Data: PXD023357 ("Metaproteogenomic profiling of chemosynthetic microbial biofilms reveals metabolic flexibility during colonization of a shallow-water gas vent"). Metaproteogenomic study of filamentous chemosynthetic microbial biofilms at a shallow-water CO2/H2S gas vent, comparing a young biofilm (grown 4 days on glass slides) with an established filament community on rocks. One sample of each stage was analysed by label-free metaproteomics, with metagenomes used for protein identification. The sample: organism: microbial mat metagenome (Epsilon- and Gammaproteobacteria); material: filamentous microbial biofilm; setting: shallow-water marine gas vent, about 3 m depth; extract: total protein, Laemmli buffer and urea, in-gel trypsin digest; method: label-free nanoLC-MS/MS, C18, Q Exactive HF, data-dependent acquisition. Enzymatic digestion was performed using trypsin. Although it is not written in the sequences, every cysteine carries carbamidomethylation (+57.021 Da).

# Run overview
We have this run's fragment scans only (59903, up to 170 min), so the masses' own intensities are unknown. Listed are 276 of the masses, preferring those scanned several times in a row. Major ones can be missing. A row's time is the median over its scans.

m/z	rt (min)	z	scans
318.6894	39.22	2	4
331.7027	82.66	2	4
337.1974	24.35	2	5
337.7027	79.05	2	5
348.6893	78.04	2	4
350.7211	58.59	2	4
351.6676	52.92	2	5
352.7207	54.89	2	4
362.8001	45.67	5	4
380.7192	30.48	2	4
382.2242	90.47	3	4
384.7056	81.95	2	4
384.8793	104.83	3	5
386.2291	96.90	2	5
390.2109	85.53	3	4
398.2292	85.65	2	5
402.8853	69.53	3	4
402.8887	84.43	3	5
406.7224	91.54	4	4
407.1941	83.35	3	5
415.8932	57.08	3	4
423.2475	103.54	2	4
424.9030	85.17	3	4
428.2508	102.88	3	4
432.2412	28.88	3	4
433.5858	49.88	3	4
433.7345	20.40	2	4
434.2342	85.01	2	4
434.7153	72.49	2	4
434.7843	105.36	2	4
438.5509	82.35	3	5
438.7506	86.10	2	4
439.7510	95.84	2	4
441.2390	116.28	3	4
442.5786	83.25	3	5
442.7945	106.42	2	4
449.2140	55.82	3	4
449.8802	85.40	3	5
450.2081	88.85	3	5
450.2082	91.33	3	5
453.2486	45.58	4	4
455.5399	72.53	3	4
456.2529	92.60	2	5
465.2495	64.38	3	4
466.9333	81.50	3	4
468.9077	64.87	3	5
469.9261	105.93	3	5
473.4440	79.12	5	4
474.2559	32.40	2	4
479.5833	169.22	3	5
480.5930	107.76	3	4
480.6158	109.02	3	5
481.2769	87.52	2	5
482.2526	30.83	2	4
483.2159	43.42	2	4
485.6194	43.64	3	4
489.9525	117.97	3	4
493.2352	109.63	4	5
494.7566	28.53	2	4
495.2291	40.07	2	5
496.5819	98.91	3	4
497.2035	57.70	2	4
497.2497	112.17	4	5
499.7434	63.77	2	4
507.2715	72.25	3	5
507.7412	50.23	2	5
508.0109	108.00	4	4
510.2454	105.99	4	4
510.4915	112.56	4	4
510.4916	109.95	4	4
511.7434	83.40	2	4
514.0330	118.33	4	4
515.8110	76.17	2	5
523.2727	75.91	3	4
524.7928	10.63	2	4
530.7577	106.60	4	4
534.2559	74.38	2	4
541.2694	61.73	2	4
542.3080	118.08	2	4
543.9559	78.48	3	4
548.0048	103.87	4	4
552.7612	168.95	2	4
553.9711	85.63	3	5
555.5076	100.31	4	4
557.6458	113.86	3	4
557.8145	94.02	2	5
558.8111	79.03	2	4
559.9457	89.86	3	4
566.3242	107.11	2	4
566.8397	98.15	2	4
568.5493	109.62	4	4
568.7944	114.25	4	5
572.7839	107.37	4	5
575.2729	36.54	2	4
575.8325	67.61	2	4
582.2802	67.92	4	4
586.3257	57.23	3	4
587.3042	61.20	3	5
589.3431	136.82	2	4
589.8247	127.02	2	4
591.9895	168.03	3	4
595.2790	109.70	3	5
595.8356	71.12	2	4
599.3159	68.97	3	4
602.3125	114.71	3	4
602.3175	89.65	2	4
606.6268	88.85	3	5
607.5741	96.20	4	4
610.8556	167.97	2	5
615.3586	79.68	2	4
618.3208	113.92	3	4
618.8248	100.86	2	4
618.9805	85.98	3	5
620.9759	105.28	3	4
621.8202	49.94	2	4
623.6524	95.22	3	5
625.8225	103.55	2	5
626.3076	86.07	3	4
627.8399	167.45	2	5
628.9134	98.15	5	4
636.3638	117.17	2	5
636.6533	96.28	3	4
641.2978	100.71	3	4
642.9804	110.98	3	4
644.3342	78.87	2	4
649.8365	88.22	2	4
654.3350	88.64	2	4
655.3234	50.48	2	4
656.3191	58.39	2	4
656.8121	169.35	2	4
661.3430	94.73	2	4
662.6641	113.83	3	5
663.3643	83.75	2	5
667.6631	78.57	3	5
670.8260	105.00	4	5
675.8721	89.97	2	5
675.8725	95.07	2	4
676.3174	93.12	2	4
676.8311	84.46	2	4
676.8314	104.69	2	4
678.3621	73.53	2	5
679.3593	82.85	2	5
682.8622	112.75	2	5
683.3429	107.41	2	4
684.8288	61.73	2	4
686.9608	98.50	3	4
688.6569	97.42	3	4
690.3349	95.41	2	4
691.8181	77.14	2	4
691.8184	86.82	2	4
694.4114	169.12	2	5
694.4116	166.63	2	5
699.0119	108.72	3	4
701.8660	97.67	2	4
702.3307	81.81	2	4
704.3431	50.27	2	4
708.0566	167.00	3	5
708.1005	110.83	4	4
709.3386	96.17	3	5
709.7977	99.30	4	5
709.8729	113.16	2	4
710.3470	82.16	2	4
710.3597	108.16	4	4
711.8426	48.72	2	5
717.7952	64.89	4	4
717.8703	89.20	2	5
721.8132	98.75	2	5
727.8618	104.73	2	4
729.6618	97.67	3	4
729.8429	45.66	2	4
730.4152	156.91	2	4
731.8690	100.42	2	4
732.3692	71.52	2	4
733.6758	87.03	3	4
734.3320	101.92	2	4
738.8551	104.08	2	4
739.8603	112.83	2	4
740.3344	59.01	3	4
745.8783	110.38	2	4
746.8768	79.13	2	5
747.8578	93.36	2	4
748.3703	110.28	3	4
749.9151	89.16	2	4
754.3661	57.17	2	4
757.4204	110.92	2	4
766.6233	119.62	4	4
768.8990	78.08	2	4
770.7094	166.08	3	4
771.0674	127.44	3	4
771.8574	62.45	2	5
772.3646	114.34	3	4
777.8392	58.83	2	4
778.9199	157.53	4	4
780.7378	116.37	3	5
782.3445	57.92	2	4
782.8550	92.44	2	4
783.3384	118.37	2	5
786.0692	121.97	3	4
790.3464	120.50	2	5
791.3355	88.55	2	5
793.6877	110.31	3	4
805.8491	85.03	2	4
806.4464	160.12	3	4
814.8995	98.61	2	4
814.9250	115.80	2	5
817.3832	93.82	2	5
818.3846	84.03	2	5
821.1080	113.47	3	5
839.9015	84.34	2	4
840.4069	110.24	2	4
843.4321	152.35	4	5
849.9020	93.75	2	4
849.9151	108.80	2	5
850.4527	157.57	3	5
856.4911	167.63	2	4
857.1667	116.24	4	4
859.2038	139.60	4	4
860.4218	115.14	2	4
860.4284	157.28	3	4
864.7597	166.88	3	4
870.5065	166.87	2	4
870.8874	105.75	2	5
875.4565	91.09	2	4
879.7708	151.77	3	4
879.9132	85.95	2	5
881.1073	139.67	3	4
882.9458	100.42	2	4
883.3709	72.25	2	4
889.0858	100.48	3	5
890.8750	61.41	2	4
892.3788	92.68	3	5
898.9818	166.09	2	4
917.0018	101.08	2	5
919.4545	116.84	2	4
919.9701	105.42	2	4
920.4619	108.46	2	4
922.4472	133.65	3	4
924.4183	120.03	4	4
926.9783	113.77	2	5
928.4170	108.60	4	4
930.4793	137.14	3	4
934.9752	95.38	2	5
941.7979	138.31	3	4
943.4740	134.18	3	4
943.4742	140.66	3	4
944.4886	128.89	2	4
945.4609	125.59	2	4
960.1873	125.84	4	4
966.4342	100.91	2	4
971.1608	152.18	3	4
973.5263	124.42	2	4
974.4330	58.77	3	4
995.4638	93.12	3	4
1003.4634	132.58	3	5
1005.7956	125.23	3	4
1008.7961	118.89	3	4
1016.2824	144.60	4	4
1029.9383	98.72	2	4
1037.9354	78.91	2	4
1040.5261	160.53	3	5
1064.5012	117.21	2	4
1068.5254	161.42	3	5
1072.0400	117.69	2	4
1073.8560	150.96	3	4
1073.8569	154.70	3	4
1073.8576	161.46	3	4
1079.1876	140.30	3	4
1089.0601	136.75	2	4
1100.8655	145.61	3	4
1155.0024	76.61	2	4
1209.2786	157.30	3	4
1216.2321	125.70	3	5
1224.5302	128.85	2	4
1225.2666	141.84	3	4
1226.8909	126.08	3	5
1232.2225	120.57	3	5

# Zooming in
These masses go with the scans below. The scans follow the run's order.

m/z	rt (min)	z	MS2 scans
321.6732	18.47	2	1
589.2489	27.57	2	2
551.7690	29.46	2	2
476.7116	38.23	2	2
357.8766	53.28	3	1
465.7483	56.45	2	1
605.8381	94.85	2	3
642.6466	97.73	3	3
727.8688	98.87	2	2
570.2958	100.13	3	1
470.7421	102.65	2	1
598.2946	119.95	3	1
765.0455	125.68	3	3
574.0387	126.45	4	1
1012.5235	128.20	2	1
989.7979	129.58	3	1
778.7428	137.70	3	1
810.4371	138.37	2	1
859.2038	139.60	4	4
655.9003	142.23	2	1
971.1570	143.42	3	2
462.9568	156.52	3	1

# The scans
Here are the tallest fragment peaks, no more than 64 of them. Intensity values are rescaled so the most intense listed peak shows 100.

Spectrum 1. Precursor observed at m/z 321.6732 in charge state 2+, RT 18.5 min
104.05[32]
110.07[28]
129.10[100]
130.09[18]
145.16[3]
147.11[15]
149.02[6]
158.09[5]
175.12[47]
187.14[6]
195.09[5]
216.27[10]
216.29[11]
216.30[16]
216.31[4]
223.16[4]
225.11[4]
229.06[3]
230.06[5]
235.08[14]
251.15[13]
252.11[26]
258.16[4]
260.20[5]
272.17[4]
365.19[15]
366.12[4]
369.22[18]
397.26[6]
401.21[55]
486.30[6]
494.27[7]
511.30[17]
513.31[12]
Identified fragments: no assignments
Peptide call: no confident match

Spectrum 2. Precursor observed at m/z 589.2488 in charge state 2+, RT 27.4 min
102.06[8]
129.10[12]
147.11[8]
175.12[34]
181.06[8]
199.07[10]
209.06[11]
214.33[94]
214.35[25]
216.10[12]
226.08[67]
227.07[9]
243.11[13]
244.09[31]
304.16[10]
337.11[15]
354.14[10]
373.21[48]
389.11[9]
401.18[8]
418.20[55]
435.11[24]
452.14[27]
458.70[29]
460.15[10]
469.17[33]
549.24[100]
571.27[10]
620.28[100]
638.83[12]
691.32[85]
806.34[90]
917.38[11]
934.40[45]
Identified fragments:
175.12 → y(1)+
304.16 → y(2)+
418.20 → y(3)+
549.24 → y(4)+
620.28 → y(5)+
691.32 → y(6)+
806.34 → y(7)+
934.40 → y(8)+
244.09 → b(2)+
401.18 → y(3)-NH3+
917.38 → y(8)-NH3+
458.70 → y(8)-H2O++
226.08 → b(2)-H2O+
227.07 → b(2)-NH3+
354.14 → b(3)-H2O+
469.17 → b(4)-H2O+
102.06 → a(1)+
216.10 → a(2)+
243.11 → NQ internal
Peptide call: ENQDAAMNER
How sure: 99%
Alternatives: n/a

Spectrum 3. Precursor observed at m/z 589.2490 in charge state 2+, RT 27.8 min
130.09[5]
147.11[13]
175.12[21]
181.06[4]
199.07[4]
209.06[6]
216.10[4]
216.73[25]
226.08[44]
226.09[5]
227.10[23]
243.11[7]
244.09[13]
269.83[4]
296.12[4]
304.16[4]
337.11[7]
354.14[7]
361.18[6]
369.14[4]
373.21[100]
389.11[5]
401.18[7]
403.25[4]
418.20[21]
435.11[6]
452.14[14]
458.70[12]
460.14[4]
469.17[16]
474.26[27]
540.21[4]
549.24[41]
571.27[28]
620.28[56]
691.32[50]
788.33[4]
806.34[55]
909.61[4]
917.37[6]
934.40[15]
Same precursor as scan 2 and at about the same time. Shared peaks include that scan's y(1)+, y(2)+, y(3)+, y(4)+, y(5)+, y(6)+, y(7)+ and y(8)+.
Identified fragments:
175.12 → y(1)+
304.16 → y(2)+
418.20 → y(3)+
549.24 → y(4)+
620.28 → y(5)+
691.32 → y(6)+
806.34 → y(7)+
934.40 → y(8)+
244.09 → b(2)+
401.18 → y(3)-NH3+
788.33 → y(7)-H2O+
917.37 → y(8)-NH3+
458.70 → y(8)-H2O++
226.08 → b(2)-H2O+
354.14 → b(3)-H2O+
469.17 → b(4)-H2O+
540.21 → b(5)-H2O+
216.10 → a(2)+
243.11 → NQ internal
Peptide call: ENQDAAMNER
How sure: 99%
Alternatives: n/a

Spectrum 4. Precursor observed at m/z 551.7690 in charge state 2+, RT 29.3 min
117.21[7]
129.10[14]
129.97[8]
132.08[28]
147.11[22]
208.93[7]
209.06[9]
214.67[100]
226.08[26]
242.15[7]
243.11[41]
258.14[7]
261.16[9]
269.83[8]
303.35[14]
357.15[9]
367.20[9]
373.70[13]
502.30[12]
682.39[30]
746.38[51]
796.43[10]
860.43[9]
Identified fragments:
147.11 → y(1)+
261.16 → y(2)+
502.30 → y(5)+
746.38 → y(7)+
373.70 → y(7)++
860.43 → y(8)+
243.11 → b(2)+
357.15 → b(3)+
129.10 → y(1)-H2O+
682.39 → y(7)-CH4SO+
796.43 → y(8)-CH4SO+
226.08 → b(2)-NH3+
242.15 → AGI internal
Peptide call: NQNPM[Oxidation]AGINK
How sure: 95%
Alternatives: n/a

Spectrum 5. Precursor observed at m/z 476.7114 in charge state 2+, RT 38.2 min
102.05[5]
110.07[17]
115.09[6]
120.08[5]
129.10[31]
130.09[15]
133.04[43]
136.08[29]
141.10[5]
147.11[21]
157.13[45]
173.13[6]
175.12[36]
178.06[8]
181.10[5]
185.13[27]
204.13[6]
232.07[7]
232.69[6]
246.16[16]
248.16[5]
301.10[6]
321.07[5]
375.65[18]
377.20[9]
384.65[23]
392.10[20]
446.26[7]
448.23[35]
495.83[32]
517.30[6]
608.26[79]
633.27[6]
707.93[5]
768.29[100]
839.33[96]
Identified fragments:
175.12 → y(1)+
246.16 → y(2)+
377.20 → y(3)+
448.23 → y(4)+
608.26 → y(5)+
768.29 → y(6)+
384.65 → y(6)++
839.33 → y(7)+
185.13 → b(2)+
157.13 → a(2)+
232.07 → AC internal
321.07 → CC internal
392.10 → ACC internal
133.04 → C(cam) immonium
Peptide call: IACCAMAR
How sure: 99%
Alternatives: n/a

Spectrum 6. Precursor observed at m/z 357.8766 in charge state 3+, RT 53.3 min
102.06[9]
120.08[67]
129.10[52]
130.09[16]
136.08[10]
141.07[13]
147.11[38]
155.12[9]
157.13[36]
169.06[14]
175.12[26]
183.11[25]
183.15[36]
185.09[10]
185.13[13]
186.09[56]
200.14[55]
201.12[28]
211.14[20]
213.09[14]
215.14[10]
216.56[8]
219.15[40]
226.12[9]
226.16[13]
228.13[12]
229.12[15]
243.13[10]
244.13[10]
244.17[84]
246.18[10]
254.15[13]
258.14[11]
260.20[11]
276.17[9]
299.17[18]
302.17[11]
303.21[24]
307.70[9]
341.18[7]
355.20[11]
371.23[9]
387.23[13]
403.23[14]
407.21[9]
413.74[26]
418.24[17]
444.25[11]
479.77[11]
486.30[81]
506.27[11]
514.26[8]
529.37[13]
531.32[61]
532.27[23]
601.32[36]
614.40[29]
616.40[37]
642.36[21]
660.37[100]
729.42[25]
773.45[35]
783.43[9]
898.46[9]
Identified fragments:
147.11 → y(1)+
303.21 → y(2)+
418.24 → y(3)+
531.32 → y(4)+
660.37 → y(5)+
773.45 → y(6)+
387.23 → y(6)++
444.25 → y(7)++
479.77 → y(8)++
185.13 → b(2)+
299.17 → b(3)+
129.10 → y(1)-H2O+
130.09 → y(1)-NH3+
642.36 → y(5)-H2O+
157.13 → a(2)+
514.26 → ELDR internal
102.06 → E immonium
Peptide call: LANIELDRK
How sure: 99%
Alternatives: n/a

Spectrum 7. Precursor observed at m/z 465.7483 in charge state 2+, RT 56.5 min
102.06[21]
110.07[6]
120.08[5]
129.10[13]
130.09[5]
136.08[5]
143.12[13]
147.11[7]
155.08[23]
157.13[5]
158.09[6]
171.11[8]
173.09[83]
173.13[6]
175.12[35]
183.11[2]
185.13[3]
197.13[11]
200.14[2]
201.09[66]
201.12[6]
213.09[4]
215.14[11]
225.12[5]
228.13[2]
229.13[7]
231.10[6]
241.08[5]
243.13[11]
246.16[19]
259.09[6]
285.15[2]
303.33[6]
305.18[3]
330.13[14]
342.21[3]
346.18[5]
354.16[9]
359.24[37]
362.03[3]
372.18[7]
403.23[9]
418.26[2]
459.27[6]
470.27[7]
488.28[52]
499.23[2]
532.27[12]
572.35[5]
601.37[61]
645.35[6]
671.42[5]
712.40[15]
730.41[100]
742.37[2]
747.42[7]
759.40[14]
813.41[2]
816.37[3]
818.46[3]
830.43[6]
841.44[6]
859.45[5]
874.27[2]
Identified fragments:
175.12 → y(1)+
246.16 → y(2)+
359.24 → y(3)+
488.28 → y(4)+
601.37 → y(5)+
730.41 → y(6)+
859.45 → y(7)+
201.09 → b(2)+
330.13 → b(3)+
158.09 → y(1)-NH3+
229.13 → y(2)-NH3+
342.21 → y(3)-NH3+
470.27 → y(4)-H2O+
712.40 → y(6)-H2O+
841.44 → y(7)-H2O+
173.09 → a(2)+
157.13 → IA-CO internal
185.13 → IA internal
215.14 → EL-CO internal
225.12 → EL-H2O internal
231.10 → EE-CO internal
241.08 → EE-H2O internal
243.13 → EL internal
259.09 → EE internal
354.16 → EEL-H2O internal
372.18 → EEL internal
102.06 → E immonium
Peptide call: AEELEIAR
How sure: 99%
Alternatives: n/a

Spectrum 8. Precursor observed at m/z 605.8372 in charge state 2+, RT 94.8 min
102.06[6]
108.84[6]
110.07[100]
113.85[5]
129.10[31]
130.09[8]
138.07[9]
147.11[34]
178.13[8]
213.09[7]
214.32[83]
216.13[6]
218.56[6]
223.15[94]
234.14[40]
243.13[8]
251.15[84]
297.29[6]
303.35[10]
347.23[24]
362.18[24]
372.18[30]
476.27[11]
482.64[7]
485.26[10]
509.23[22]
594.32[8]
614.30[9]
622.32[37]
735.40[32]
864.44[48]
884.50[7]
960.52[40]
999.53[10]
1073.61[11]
Identified fragments:
147.11 → y(1)+
234.14 → y(2)+
347.23 → y(3)+
476.27 → y(4)+
960.52 → y(8)+
1073.61 → y(9)+
251.15 → b(2)+
509.23 → b(4)+
622.32 → b(5)+
735.40 → b(6)+
864.44 → b(7)+
129.10 → y(1)-H2O+
130.09 → y(1)-NH3+
216.13 → y(2)-H2O+
362.18 → b(3)-H2O+
223.15 → a(2)+
594.32 → a(5)+
243.13 → LE internal
372.18 → LEE internal
485.26 → LEEL internal
102.06 → E immonium
110.07 → H immonium
Peptide call: HLEELIELSK
How sure: 99%
Alternatives: n/a

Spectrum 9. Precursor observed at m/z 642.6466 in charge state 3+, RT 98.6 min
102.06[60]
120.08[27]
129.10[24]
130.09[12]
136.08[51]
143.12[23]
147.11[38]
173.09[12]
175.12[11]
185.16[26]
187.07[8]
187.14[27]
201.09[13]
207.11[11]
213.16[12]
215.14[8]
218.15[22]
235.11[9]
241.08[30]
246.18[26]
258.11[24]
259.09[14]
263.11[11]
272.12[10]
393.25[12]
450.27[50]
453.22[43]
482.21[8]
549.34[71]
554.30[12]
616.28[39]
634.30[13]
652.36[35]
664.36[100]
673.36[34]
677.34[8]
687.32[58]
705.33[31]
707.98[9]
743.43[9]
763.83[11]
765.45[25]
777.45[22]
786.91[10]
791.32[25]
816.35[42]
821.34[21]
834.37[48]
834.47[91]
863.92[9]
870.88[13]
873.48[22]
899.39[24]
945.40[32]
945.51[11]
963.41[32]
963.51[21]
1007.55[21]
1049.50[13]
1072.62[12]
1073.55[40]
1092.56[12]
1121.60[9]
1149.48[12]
Identified fragments:
147.11 → y(1)+
246.18 → y(2)+
393.25 → y(3)+
450.27 → y(4)+
549.34 → y(5)+
664.36 → y(6)+
777.45 → y(7)+
834.47 → y(8)+
963.51 → y(9)+
1092.56 → y(10)+
201.09 → b(2)+
634.30 → b(5)+
705.33 → b(6)+
834.37 → b(7)+
963.41 → b(8)+
482.21 → b(8)++
1149.48 → b(10)+
129.10 → y(1)-H2O+
130.09 → y(1)-NH3+
945.51 → y(9)-H2O+
453.22 → b(4)-H2O+
616.28 → b(5)-H2O+
687.32 → b(6)-H2O+
816.35 → b(7)-H2O+
945.40 → b(8)-H2O+
102.06 → a(1)+
173.09 → a(2)+
677.34 → a(6)+
187.07 → EG internal
207.11 → YA-CO internal
235.11 → YA internal
241.08 → EE-H2O internal
259.09 → EE internal
272.12 → DVG internal
120.08 → F immonium
136.08 → Y immonium
Peptide call: EANRYAEEEGLDVGFVK
How sure: 99%
Alternatives: n/a

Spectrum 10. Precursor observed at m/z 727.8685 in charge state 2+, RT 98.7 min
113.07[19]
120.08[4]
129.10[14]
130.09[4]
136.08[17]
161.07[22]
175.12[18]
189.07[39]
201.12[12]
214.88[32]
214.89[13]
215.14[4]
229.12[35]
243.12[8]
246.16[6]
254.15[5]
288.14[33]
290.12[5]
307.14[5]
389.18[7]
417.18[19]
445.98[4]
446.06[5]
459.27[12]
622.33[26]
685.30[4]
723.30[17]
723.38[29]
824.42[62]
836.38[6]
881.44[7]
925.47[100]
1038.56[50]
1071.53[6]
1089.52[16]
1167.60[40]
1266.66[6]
Identified fragments:
175.12 → y(1)+
246.16 → y(2)+
459.27 → y(4)+
622.33 → y(5)+
723.38 → y(6)+
824.42 → y(7)+
925.47 → y(8)+
1038.56 → y(9)+
1167.60 → y(10)+
1266.66 → y(11)+
189.07 → b(2)+
288.14 → b(3)+
417.18 → b(4)+
161.07 → a(2)+
389.18 → a(4)+
201.12 → VE-CO internal
215.14 → LT internal
229.12 → VE internal
136.08 → Y immonium
Peptide call: GMVELTTTYNVAR
How sure: 99%
Alternatives: n/a

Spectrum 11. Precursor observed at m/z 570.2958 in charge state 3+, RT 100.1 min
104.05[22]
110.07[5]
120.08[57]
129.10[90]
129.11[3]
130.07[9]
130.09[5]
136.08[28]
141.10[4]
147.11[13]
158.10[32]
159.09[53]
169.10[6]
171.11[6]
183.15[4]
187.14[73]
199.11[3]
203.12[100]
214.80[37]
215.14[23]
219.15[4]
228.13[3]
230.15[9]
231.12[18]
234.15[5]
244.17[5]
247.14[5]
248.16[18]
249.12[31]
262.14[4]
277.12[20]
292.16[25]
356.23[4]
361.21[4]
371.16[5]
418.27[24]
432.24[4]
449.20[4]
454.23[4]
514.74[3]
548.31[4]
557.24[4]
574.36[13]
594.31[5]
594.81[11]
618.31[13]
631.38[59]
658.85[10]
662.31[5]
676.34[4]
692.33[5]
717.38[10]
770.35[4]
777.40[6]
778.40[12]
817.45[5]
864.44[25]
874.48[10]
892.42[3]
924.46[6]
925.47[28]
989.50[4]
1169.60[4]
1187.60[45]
Identified fragments:
147.11 → y(1)+
248.16 → y(2)+
418.27 → y(4)+
574.36 → y(6)+
631.38 → y(7)+
817.45 → y(8)+
874.48 → y(9)+
989.50 → y(10)+
1187.60 → y(12)+
594.31 → y(12)++
231.12 → b(2)+
892.42 → b(8)+
129.10 → y(1)-H2O+
130.09 → y(1)-NH3+
230.15 → y(2)-H2O+
1169.60 → y(12)-H2O+
203.12 → a(2)+
171.11 → GL internal
187.14 → LT-CO internal
199.11 → PT internal
215.14 → LT internal
292.16 → YK internal
371.16 → PTDG internal
557.24 → PTDGW internal
104.05 → M immonium
136.08 → Y immonium
159.09 → W immonium
Peptide call: MVYKPTDGWGGVGLTK
How sure: 99%
Alternatives: n/a

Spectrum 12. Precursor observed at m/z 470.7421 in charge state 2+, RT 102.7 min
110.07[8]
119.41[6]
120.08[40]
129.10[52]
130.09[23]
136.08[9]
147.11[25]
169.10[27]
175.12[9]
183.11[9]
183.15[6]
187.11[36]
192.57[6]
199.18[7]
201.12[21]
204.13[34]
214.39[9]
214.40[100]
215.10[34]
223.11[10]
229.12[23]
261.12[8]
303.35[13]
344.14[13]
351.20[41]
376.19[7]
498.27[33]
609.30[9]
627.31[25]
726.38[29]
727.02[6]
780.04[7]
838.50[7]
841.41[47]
Identified fragments:
147.11 → y(1)+
204.13 → y(2)+
351.20 → y(3)+
498.27 → y(4)+
627.31 → y(5)+
726.38 → y(6)+
841.41 → y(7)+
215.10 → b(2)+
129.10 → y(1)-H2O+
130.09 → y(1)-NH3+
609.30 → y(5)-H2O+
187.11 → a(2)+
201.12 → VE-CO internal
229.12 → VE internal
344.14 → DVE internal
376.19 → VEF internal
120.08 → F immonium
Peptide call: VDVEFFGK
How sure: 99%
Alternatives: n/a

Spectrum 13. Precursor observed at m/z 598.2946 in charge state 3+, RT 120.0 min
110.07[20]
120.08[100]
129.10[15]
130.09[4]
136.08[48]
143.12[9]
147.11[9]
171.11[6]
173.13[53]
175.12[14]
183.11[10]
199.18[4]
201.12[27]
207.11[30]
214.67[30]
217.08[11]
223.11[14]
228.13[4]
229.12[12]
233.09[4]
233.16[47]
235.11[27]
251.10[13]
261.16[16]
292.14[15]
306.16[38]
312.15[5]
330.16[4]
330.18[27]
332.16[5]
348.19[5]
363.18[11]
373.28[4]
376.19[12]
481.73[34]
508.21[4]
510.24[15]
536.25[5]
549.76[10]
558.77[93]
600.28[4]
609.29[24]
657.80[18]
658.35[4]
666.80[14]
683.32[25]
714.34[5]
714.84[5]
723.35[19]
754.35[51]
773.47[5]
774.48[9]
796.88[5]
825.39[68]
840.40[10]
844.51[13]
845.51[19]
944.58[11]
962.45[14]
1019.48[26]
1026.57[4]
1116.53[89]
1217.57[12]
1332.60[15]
Identified fragments:
175.12 → y(1)+
306.16 → y(2)+
536.25 → y(4)+
683.32 → y(5)+
754.35 → y(6)+
825.39 → y(7)+
962.45 → y(8)+
481.73 → y(8)++
1019.48 → y(9)+
510.24 → y(9)++
1116.53 → y(10)+
558.77 → y(10)++
1217.57 → y(11)+
609.29 → y(11)++
1332.60 → y(12)+
666.80 → y(12)++
723.35 → y(13)++
796.88 → y(14)++
840.40 → y(15)++
201.12 → b(2)+
348.19 → b(3)+
549.76 → y(10)-H2O++
600.28 → y(11)-H2O++
657.80 → y(12)-H2O++
714.34 → y(13)-H2O++
183.11 → b(2)-H2O+
330.18 → b(3)-H2O+
173.13 → a(2)+
207.11 → SF-CO internal
217.08 → DT internal
229.12 → ID internal
233.16 → FI-CO internal
235.11 → SF internal
261.16 → FI internal
292.14 → PGH internal
363.18 → PGHA internal
376.19 → FID internal
110.07 → H immonium
120.08 → F immonium
714.84 → y(13)-H2O++ 13C
Peptide call: ISFIDTPGHAAFTEMR
How sure: 99%
Alternatives: n/a

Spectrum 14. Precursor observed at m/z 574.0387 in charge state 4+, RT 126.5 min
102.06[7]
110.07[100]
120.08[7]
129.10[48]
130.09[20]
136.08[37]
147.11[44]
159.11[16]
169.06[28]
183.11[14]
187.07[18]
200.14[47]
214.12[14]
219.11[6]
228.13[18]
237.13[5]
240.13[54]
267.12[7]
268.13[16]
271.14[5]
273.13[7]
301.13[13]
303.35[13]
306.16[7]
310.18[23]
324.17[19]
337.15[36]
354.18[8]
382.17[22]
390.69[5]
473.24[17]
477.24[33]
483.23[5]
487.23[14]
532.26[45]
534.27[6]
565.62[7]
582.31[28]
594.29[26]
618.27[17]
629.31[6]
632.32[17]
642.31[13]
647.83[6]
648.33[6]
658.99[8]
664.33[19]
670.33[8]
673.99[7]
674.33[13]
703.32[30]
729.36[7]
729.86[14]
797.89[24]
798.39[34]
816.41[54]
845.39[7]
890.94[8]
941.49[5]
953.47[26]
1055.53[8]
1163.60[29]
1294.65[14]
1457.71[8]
Identified fragments:
147.11 → y(1)+
310.18 → y(2)+
473.24 → y(3)+
703.32 → y(5)+
816.41 → y(6)+
953.47 → y(7)+
477.24 → y(7)++
1163.60 → y(9)+
582.31 → y(9)++
1294.65 → y(10)+
647.83 → y(10)++
1457.71 → y(11)+
729.36 → y(11)++
797.89 → y(12)++
532.26 → y(12)+++
890.94 → y(14)++
594.29 → y(14)+++
187.07 → b(2)+
129.10 → y(1)-H2O+
130.09 → y(1)-NH3+
169.06 → b(2)-H2O+
268.13 → b(3)-H2O+
382.17 → b(4)-H2O+
102.06 → a(1)+
200.14 → NI-CO internal
214.12 → VN internal
228.13 → NI internal
237.13 → VH internal
271.14 → GVN internal
273.13 → HY-CO internal
301.13 → HY internal
306.16 → SVH-H2O internal
324.17 → SVH internal
487.23 → SVHY internal
110.07 → H immonium
136.08 → Y immonium
648.33 → y(10)++ 13C
798.39 → y(12)++ 13C
Peptide call: EGVNISVHYMPLHLTEYYK
How sure: 99%
Alternatives: n/a

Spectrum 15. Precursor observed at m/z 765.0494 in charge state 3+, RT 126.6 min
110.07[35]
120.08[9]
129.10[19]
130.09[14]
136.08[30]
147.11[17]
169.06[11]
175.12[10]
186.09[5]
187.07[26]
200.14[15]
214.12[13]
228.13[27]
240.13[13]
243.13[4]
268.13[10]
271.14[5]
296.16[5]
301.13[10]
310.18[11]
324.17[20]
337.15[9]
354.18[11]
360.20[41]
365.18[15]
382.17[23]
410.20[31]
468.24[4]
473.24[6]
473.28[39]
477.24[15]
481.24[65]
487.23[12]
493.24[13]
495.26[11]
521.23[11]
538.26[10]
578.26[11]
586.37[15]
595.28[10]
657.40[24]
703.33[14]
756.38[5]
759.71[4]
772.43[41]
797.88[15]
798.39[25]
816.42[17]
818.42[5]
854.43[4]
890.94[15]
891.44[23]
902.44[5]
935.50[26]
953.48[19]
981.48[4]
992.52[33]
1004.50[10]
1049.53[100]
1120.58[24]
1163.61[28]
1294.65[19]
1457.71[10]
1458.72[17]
Same neutral mass as scan 14, in a different charge state and at about the same time. Recurring here: scan 14's y(6)+, y(7)+, y(7)++, y(9)+, y(10)+, y(11)+, y(12)++ and y(14)++.
Identified fragments:
147.11 → y(1)+
310.18 → y(2)+
473.24 → y(3)+
703.33 → y(5)+
816.42 → y(6)+
953.48 → y(7)+
477.24 → y(7)++
1163.61 → y(9)+
1294.65 → y(10)+
1457.71 → y(11)+
797.88 → y(12)++
890.94 → y(14)++
1004.50 → y(16)++
187.07 → b(2)+
129.10 → y(1)-H2O+
130.09 → y(1)-NH3+
1049.53 → y(8)-NH3+
169.06 → b(2)-H2O+
268.13 → b(3)-H2O+
382.17 → b(4)-H2O+
495.26 → b(5)-H2O+
818.42 → b(8)-H2O+
410.20 → b(8)-NH3++
981.48 → b(9)-H2O+
902.44 → b(16)-NH3++
200.14 → NI-CO internal
214.12 → VN internal
228.13 → NI internal
271.14 → GVN internal
301.13 → HY internal
324.17 → SVH internal
481.24 → HLTE internal
487.23 → SVHY internal
110.07 → H immonium
136.08 → Y immonium
798.39 → y(12)++ 13C
891.44 → y(14)++ 13C
1458.72 → y(11)+ 13C
Peptide call: EGVNISVHYMPLHLTEYYK
How sure: 99%
Alternatives: n/a

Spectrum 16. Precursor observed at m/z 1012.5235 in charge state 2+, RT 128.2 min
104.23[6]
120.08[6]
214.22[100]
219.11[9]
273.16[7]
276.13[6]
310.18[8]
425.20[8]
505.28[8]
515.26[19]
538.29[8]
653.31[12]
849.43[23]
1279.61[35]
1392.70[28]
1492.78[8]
Identified fragments:
310.18 → y(2)+
425.20 → y(3)+
538.29 → y(4)+
653.31 → y(5)+
849.43 → y(7)+
1279.61 → y(11)+
1392.70 → y(12)+
219.11 → b(2)+
276.13 → b(3)+
515.26 → b(6)-H2O+
120.08 → F immonium
Peptide call: AFGTGVVLSTQNPVDLDYK
How sure: 99%
Alternatives: n/a

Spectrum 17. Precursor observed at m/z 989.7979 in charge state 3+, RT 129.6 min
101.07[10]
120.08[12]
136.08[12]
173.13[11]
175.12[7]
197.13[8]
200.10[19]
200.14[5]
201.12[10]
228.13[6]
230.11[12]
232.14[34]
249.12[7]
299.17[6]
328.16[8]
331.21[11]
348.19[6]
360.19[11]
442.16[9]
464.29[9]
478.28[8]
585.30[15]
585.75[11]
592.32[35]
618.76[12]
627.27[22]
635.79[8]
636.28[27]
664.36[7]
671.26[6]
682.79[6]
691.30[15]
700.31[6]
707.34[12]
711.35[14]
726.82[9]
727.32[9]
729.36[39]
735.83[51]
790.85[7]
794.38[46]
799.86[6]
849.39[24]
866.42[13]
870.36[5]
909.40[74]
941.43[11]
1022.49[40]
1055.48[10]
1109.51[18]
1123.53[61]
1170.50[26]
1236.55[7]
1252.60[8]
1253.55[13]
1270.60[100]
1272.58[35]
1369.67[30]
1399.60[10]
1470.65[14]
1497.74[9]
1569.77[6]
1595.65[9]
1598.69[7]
Identified fragments: no assignments
Peptide call: none found

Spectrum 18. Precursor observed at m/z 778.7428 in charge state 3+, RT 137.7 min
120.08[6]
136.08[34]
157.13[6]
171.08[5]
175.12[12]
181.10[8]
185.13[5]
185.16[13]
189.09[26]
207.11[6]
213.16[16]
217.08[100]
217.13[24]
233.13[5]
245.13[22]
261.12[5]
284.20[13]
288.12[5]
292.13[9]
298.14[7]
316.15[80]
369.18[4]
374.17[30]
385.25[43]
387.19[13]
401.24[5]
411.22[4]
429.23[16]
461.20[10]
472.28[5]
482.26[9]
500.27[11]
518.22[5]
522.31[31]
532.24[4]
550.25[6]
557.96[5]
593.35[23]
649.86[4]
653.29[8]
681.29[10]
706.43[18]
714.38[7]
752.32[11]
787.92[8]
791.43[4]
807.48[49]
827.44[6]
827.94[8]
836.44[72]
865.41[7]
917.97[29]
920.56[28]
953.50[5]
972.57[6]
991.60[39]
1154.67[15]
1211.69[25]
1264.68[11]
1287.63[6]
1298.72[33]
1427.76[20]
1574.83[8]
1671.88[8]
Identified fragments:
175.12 → y(1)+
385.25 → y(3)+
522.31 → y(4)+
593.35 → y(5)+
706.43 → y(6)+
807.48 → y(7)+
920.56 → y(8)+
991.60 → y(9)+
1154.67 → y(10)+
1211.69 → y(11)+
1298.72 → y(12)+
649.86 → y(12)++
1427.76 → y(13)+
714.38 → y(13)++
1574.83 → y(14)+
787.92 → y(14)++
1671.88 → y(15)+
836.44 → y(15)++
917.97 → y(16)++
953.50 → y(17)++
217.08 → b(2)+
316.15 → b(3)+
429.23 → b(4)+
500.27 → b(5)+
827.44 → y(15)-H2O++
298.14 → b(3)-H2O+
411.22 → b(4)-H2O+
482.26 → b(5)-H2O+
189.09 → a(2)+
401.24 → a(4)+
472.28 → a(5)+
157.13 → IA-CO internal
185.13 → IA internal
185.16 → VI-CO internal
213.16 → VI internal
217.13 → PF-CO internal
233.13 → YP-CO internal
245.13 → PF internal
261.12 → YP internal
284.20 → VIA internal
292.13 → GYA internal
374.17 → PFE internal
461.20 → PFES internal
518.22 → PFESG internal
681.29 → PFESGY internal
120.08 → F immonium
136.08 → Y immonium
827.94 → y(15)-H2O++ 13C
Peptide call: SEVIAYPFESGYAITLAHPLR
How sure: 99%
Alternatives: n/a

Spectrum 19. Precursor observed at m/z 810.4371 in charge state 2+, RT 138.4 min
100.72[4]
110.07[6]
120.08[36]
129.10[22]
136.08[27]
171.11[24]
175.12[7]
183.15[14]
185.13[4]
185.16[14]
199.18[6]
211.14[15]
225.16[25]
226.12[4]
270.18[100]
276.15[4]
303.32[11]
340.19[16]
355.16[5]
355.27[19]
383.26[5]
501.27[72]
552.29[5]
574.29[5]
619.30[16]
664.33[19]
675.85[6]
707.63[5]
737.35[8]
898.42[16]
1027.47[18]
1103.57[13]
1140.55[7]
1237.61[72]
Identified fragments: no assignments
Peptide call: none found

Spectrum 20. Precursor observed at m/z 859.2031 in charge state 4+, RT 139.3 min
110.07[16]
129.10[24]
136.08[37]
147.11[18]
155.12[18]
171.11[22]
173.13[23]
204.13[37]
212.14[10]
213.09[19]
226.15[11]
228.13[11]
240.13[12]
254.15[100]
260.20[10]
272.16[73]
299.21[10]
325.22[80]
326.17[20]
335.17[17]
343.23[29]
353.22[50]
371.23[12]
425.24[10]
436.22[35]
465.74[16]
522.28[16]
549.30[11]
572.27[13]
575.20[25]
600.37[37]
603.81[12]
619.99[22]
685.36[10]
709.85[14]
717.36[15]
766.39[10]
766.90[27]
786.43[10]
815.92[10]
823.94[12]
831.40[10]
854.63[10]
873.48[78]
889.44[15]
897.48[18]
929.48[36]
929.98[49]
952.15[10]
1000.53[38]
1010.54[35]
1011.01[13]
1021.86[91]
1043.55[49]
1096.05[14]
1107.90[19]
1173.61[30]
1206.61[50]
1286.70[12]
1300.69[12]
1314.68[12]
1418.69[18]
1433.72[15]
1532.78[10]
Identified fragments: no assignments
Peptide call: no confident match

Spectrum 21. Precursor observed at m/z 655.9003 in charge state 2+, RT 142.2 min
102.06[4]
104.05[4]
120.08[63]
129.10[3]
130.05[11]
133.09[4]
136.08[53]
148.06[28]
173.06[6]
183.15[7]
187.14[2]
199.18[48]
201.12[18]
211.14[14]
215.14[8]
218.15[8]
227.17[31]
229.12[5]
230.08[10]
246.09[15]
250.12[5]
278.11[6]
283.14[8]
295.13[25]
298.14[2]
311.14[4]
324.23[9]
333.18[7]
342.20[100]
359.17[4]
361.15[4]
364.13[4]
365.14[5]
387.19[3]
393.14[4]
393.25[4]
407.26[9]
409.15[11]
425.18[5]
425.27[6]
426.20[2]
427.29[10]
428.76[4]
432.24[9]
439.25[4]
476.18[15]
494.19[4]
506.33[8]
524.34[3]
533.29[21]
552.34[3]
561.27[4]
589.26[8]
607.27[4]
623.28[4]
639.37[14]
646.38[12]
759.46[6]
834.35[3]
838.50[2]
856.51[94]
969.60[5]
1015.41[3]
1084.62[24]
Identified fragments:
218.15 → y(2)+
333.18 → y(3)+
432.24 → y(4)+
533.29 → y(5)+
646.38 → y(6)+
759.46 → y(7)+
856.51 → y(8)+
428.76 → y(8)++
969.60 → y(9)+
1084.62 → y(10)+
227.17 → b(2)+
342.20 → b(3)+
552.34 → b(5)+
129.10 → y(1)-H2O+
201.12 → y(2)-NH3+
838.50 → y(8)-H2O+
199.18 → a(2)+
524.34 → a(5)+
183.15 → IP-CO internal
187.14 → IT-CO internal
211.14 → IP internal
215.14 → IT internal
229.12 → LD internal
324.23 → IPL internal
387.19 → TVDA internal
425.27 → PLIT internal
427.29 → LITV internal
439.25 → LDIP internal
639.37 → PLITVD internal
Peptide call: LLDIPLITVDAK
How sure: 99%
Alternatives: n/a

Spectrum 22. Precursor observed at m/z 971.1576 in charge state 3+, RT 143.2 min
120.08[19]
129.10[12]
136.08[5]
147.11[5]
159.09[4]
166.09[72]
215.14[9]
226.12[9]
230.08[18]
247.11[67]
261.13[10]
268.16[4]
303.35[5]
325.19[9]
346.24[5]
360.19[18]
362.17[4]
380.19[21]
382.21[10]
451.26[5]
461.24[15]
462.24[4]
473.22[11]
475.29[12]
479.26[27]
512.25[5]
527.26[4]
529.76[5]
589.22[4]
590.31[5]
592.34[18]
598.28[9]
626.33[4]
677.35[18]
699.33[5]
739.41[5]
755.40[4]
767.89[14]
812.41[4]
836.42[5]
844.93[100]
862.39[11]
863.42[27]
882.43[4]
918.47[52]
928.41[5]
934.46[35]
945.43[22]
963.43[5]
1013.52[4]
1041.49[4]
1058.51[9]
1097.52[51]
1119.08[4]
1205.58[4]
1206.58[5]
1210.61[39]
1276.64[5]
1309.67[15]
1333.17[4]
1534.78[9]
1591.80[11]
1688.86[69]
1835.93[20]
Identified fragments: no assignments
Peptide call: no confident match

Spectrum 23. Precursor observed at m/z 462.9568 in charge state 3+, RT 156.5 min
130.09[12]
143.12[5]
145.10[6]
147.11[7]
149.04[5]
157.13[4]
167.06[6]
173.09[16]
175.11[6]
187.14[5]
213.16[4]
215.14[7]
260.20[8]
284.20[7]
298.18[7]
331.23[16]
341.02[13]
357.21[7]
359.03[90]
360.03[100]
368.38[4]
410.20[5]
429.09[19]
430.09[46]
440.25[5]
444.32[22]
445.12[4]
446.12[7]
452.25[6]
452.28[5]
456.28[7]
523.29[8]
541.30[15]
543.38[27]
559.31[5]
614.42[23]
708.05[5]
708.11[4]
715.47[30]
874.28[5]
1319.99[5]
Identified fragments:
147.11 → y(1)+
260.20 → y(2)+
331.23 → y(3)+
444.32 → y(4)+
543.38 → y(5)+
614.42 → y(6)+
715.47 → y(7)+
559.31 → b(6)+
130.09 → y(1)-NH3+
298.18 → b(3)-H2O+
541.30 → b(6)-H2O+
175.11 → a(2)+
284.20 → AVL internal
357.21 → LTAA internal
Peptide call: TTLTAAITAVLALK
How sure: 99%
Alternatives: n/a

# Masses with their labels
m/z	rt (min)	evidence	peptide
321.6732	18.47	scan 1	unknown
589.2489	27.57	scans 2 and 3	ENQDAAMNER
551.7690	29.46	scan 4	NQNPM[Oxidation]AGINK
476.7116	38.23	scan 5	IACCAMAR
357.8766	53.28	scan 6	LANIELDRK
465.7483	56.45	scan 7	AEELEIAR
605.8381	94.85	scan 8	HLEELIELSK
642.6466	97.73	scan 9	EANRYAEEEGLDVGFVK
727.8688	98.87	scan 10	GMVELTTTYNVAR
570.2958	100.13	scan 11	MVYKPTDGWGGVGLTK
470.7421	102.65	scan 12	VDVEFFGK
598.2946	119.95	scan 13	ISFIDTPGHAAFTEMR
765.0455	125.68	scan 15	EGVNISVHYMPLHLTEYYK
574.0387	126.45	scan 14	EGVNISVHYMPLHLTEYYK
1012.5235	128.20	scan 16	AFGTGVVLSTQNPVDLDYK
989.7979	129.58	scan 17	unknown
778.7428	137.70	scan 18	SEVIAYPFESGYAITLAHPLR
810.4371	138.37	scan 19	unknown
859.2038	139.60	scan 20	unknown
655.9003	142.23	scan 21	LLDIPLITVDAK
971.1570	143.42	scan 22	unknown
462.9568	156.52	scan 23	TTLTAAITAVLALK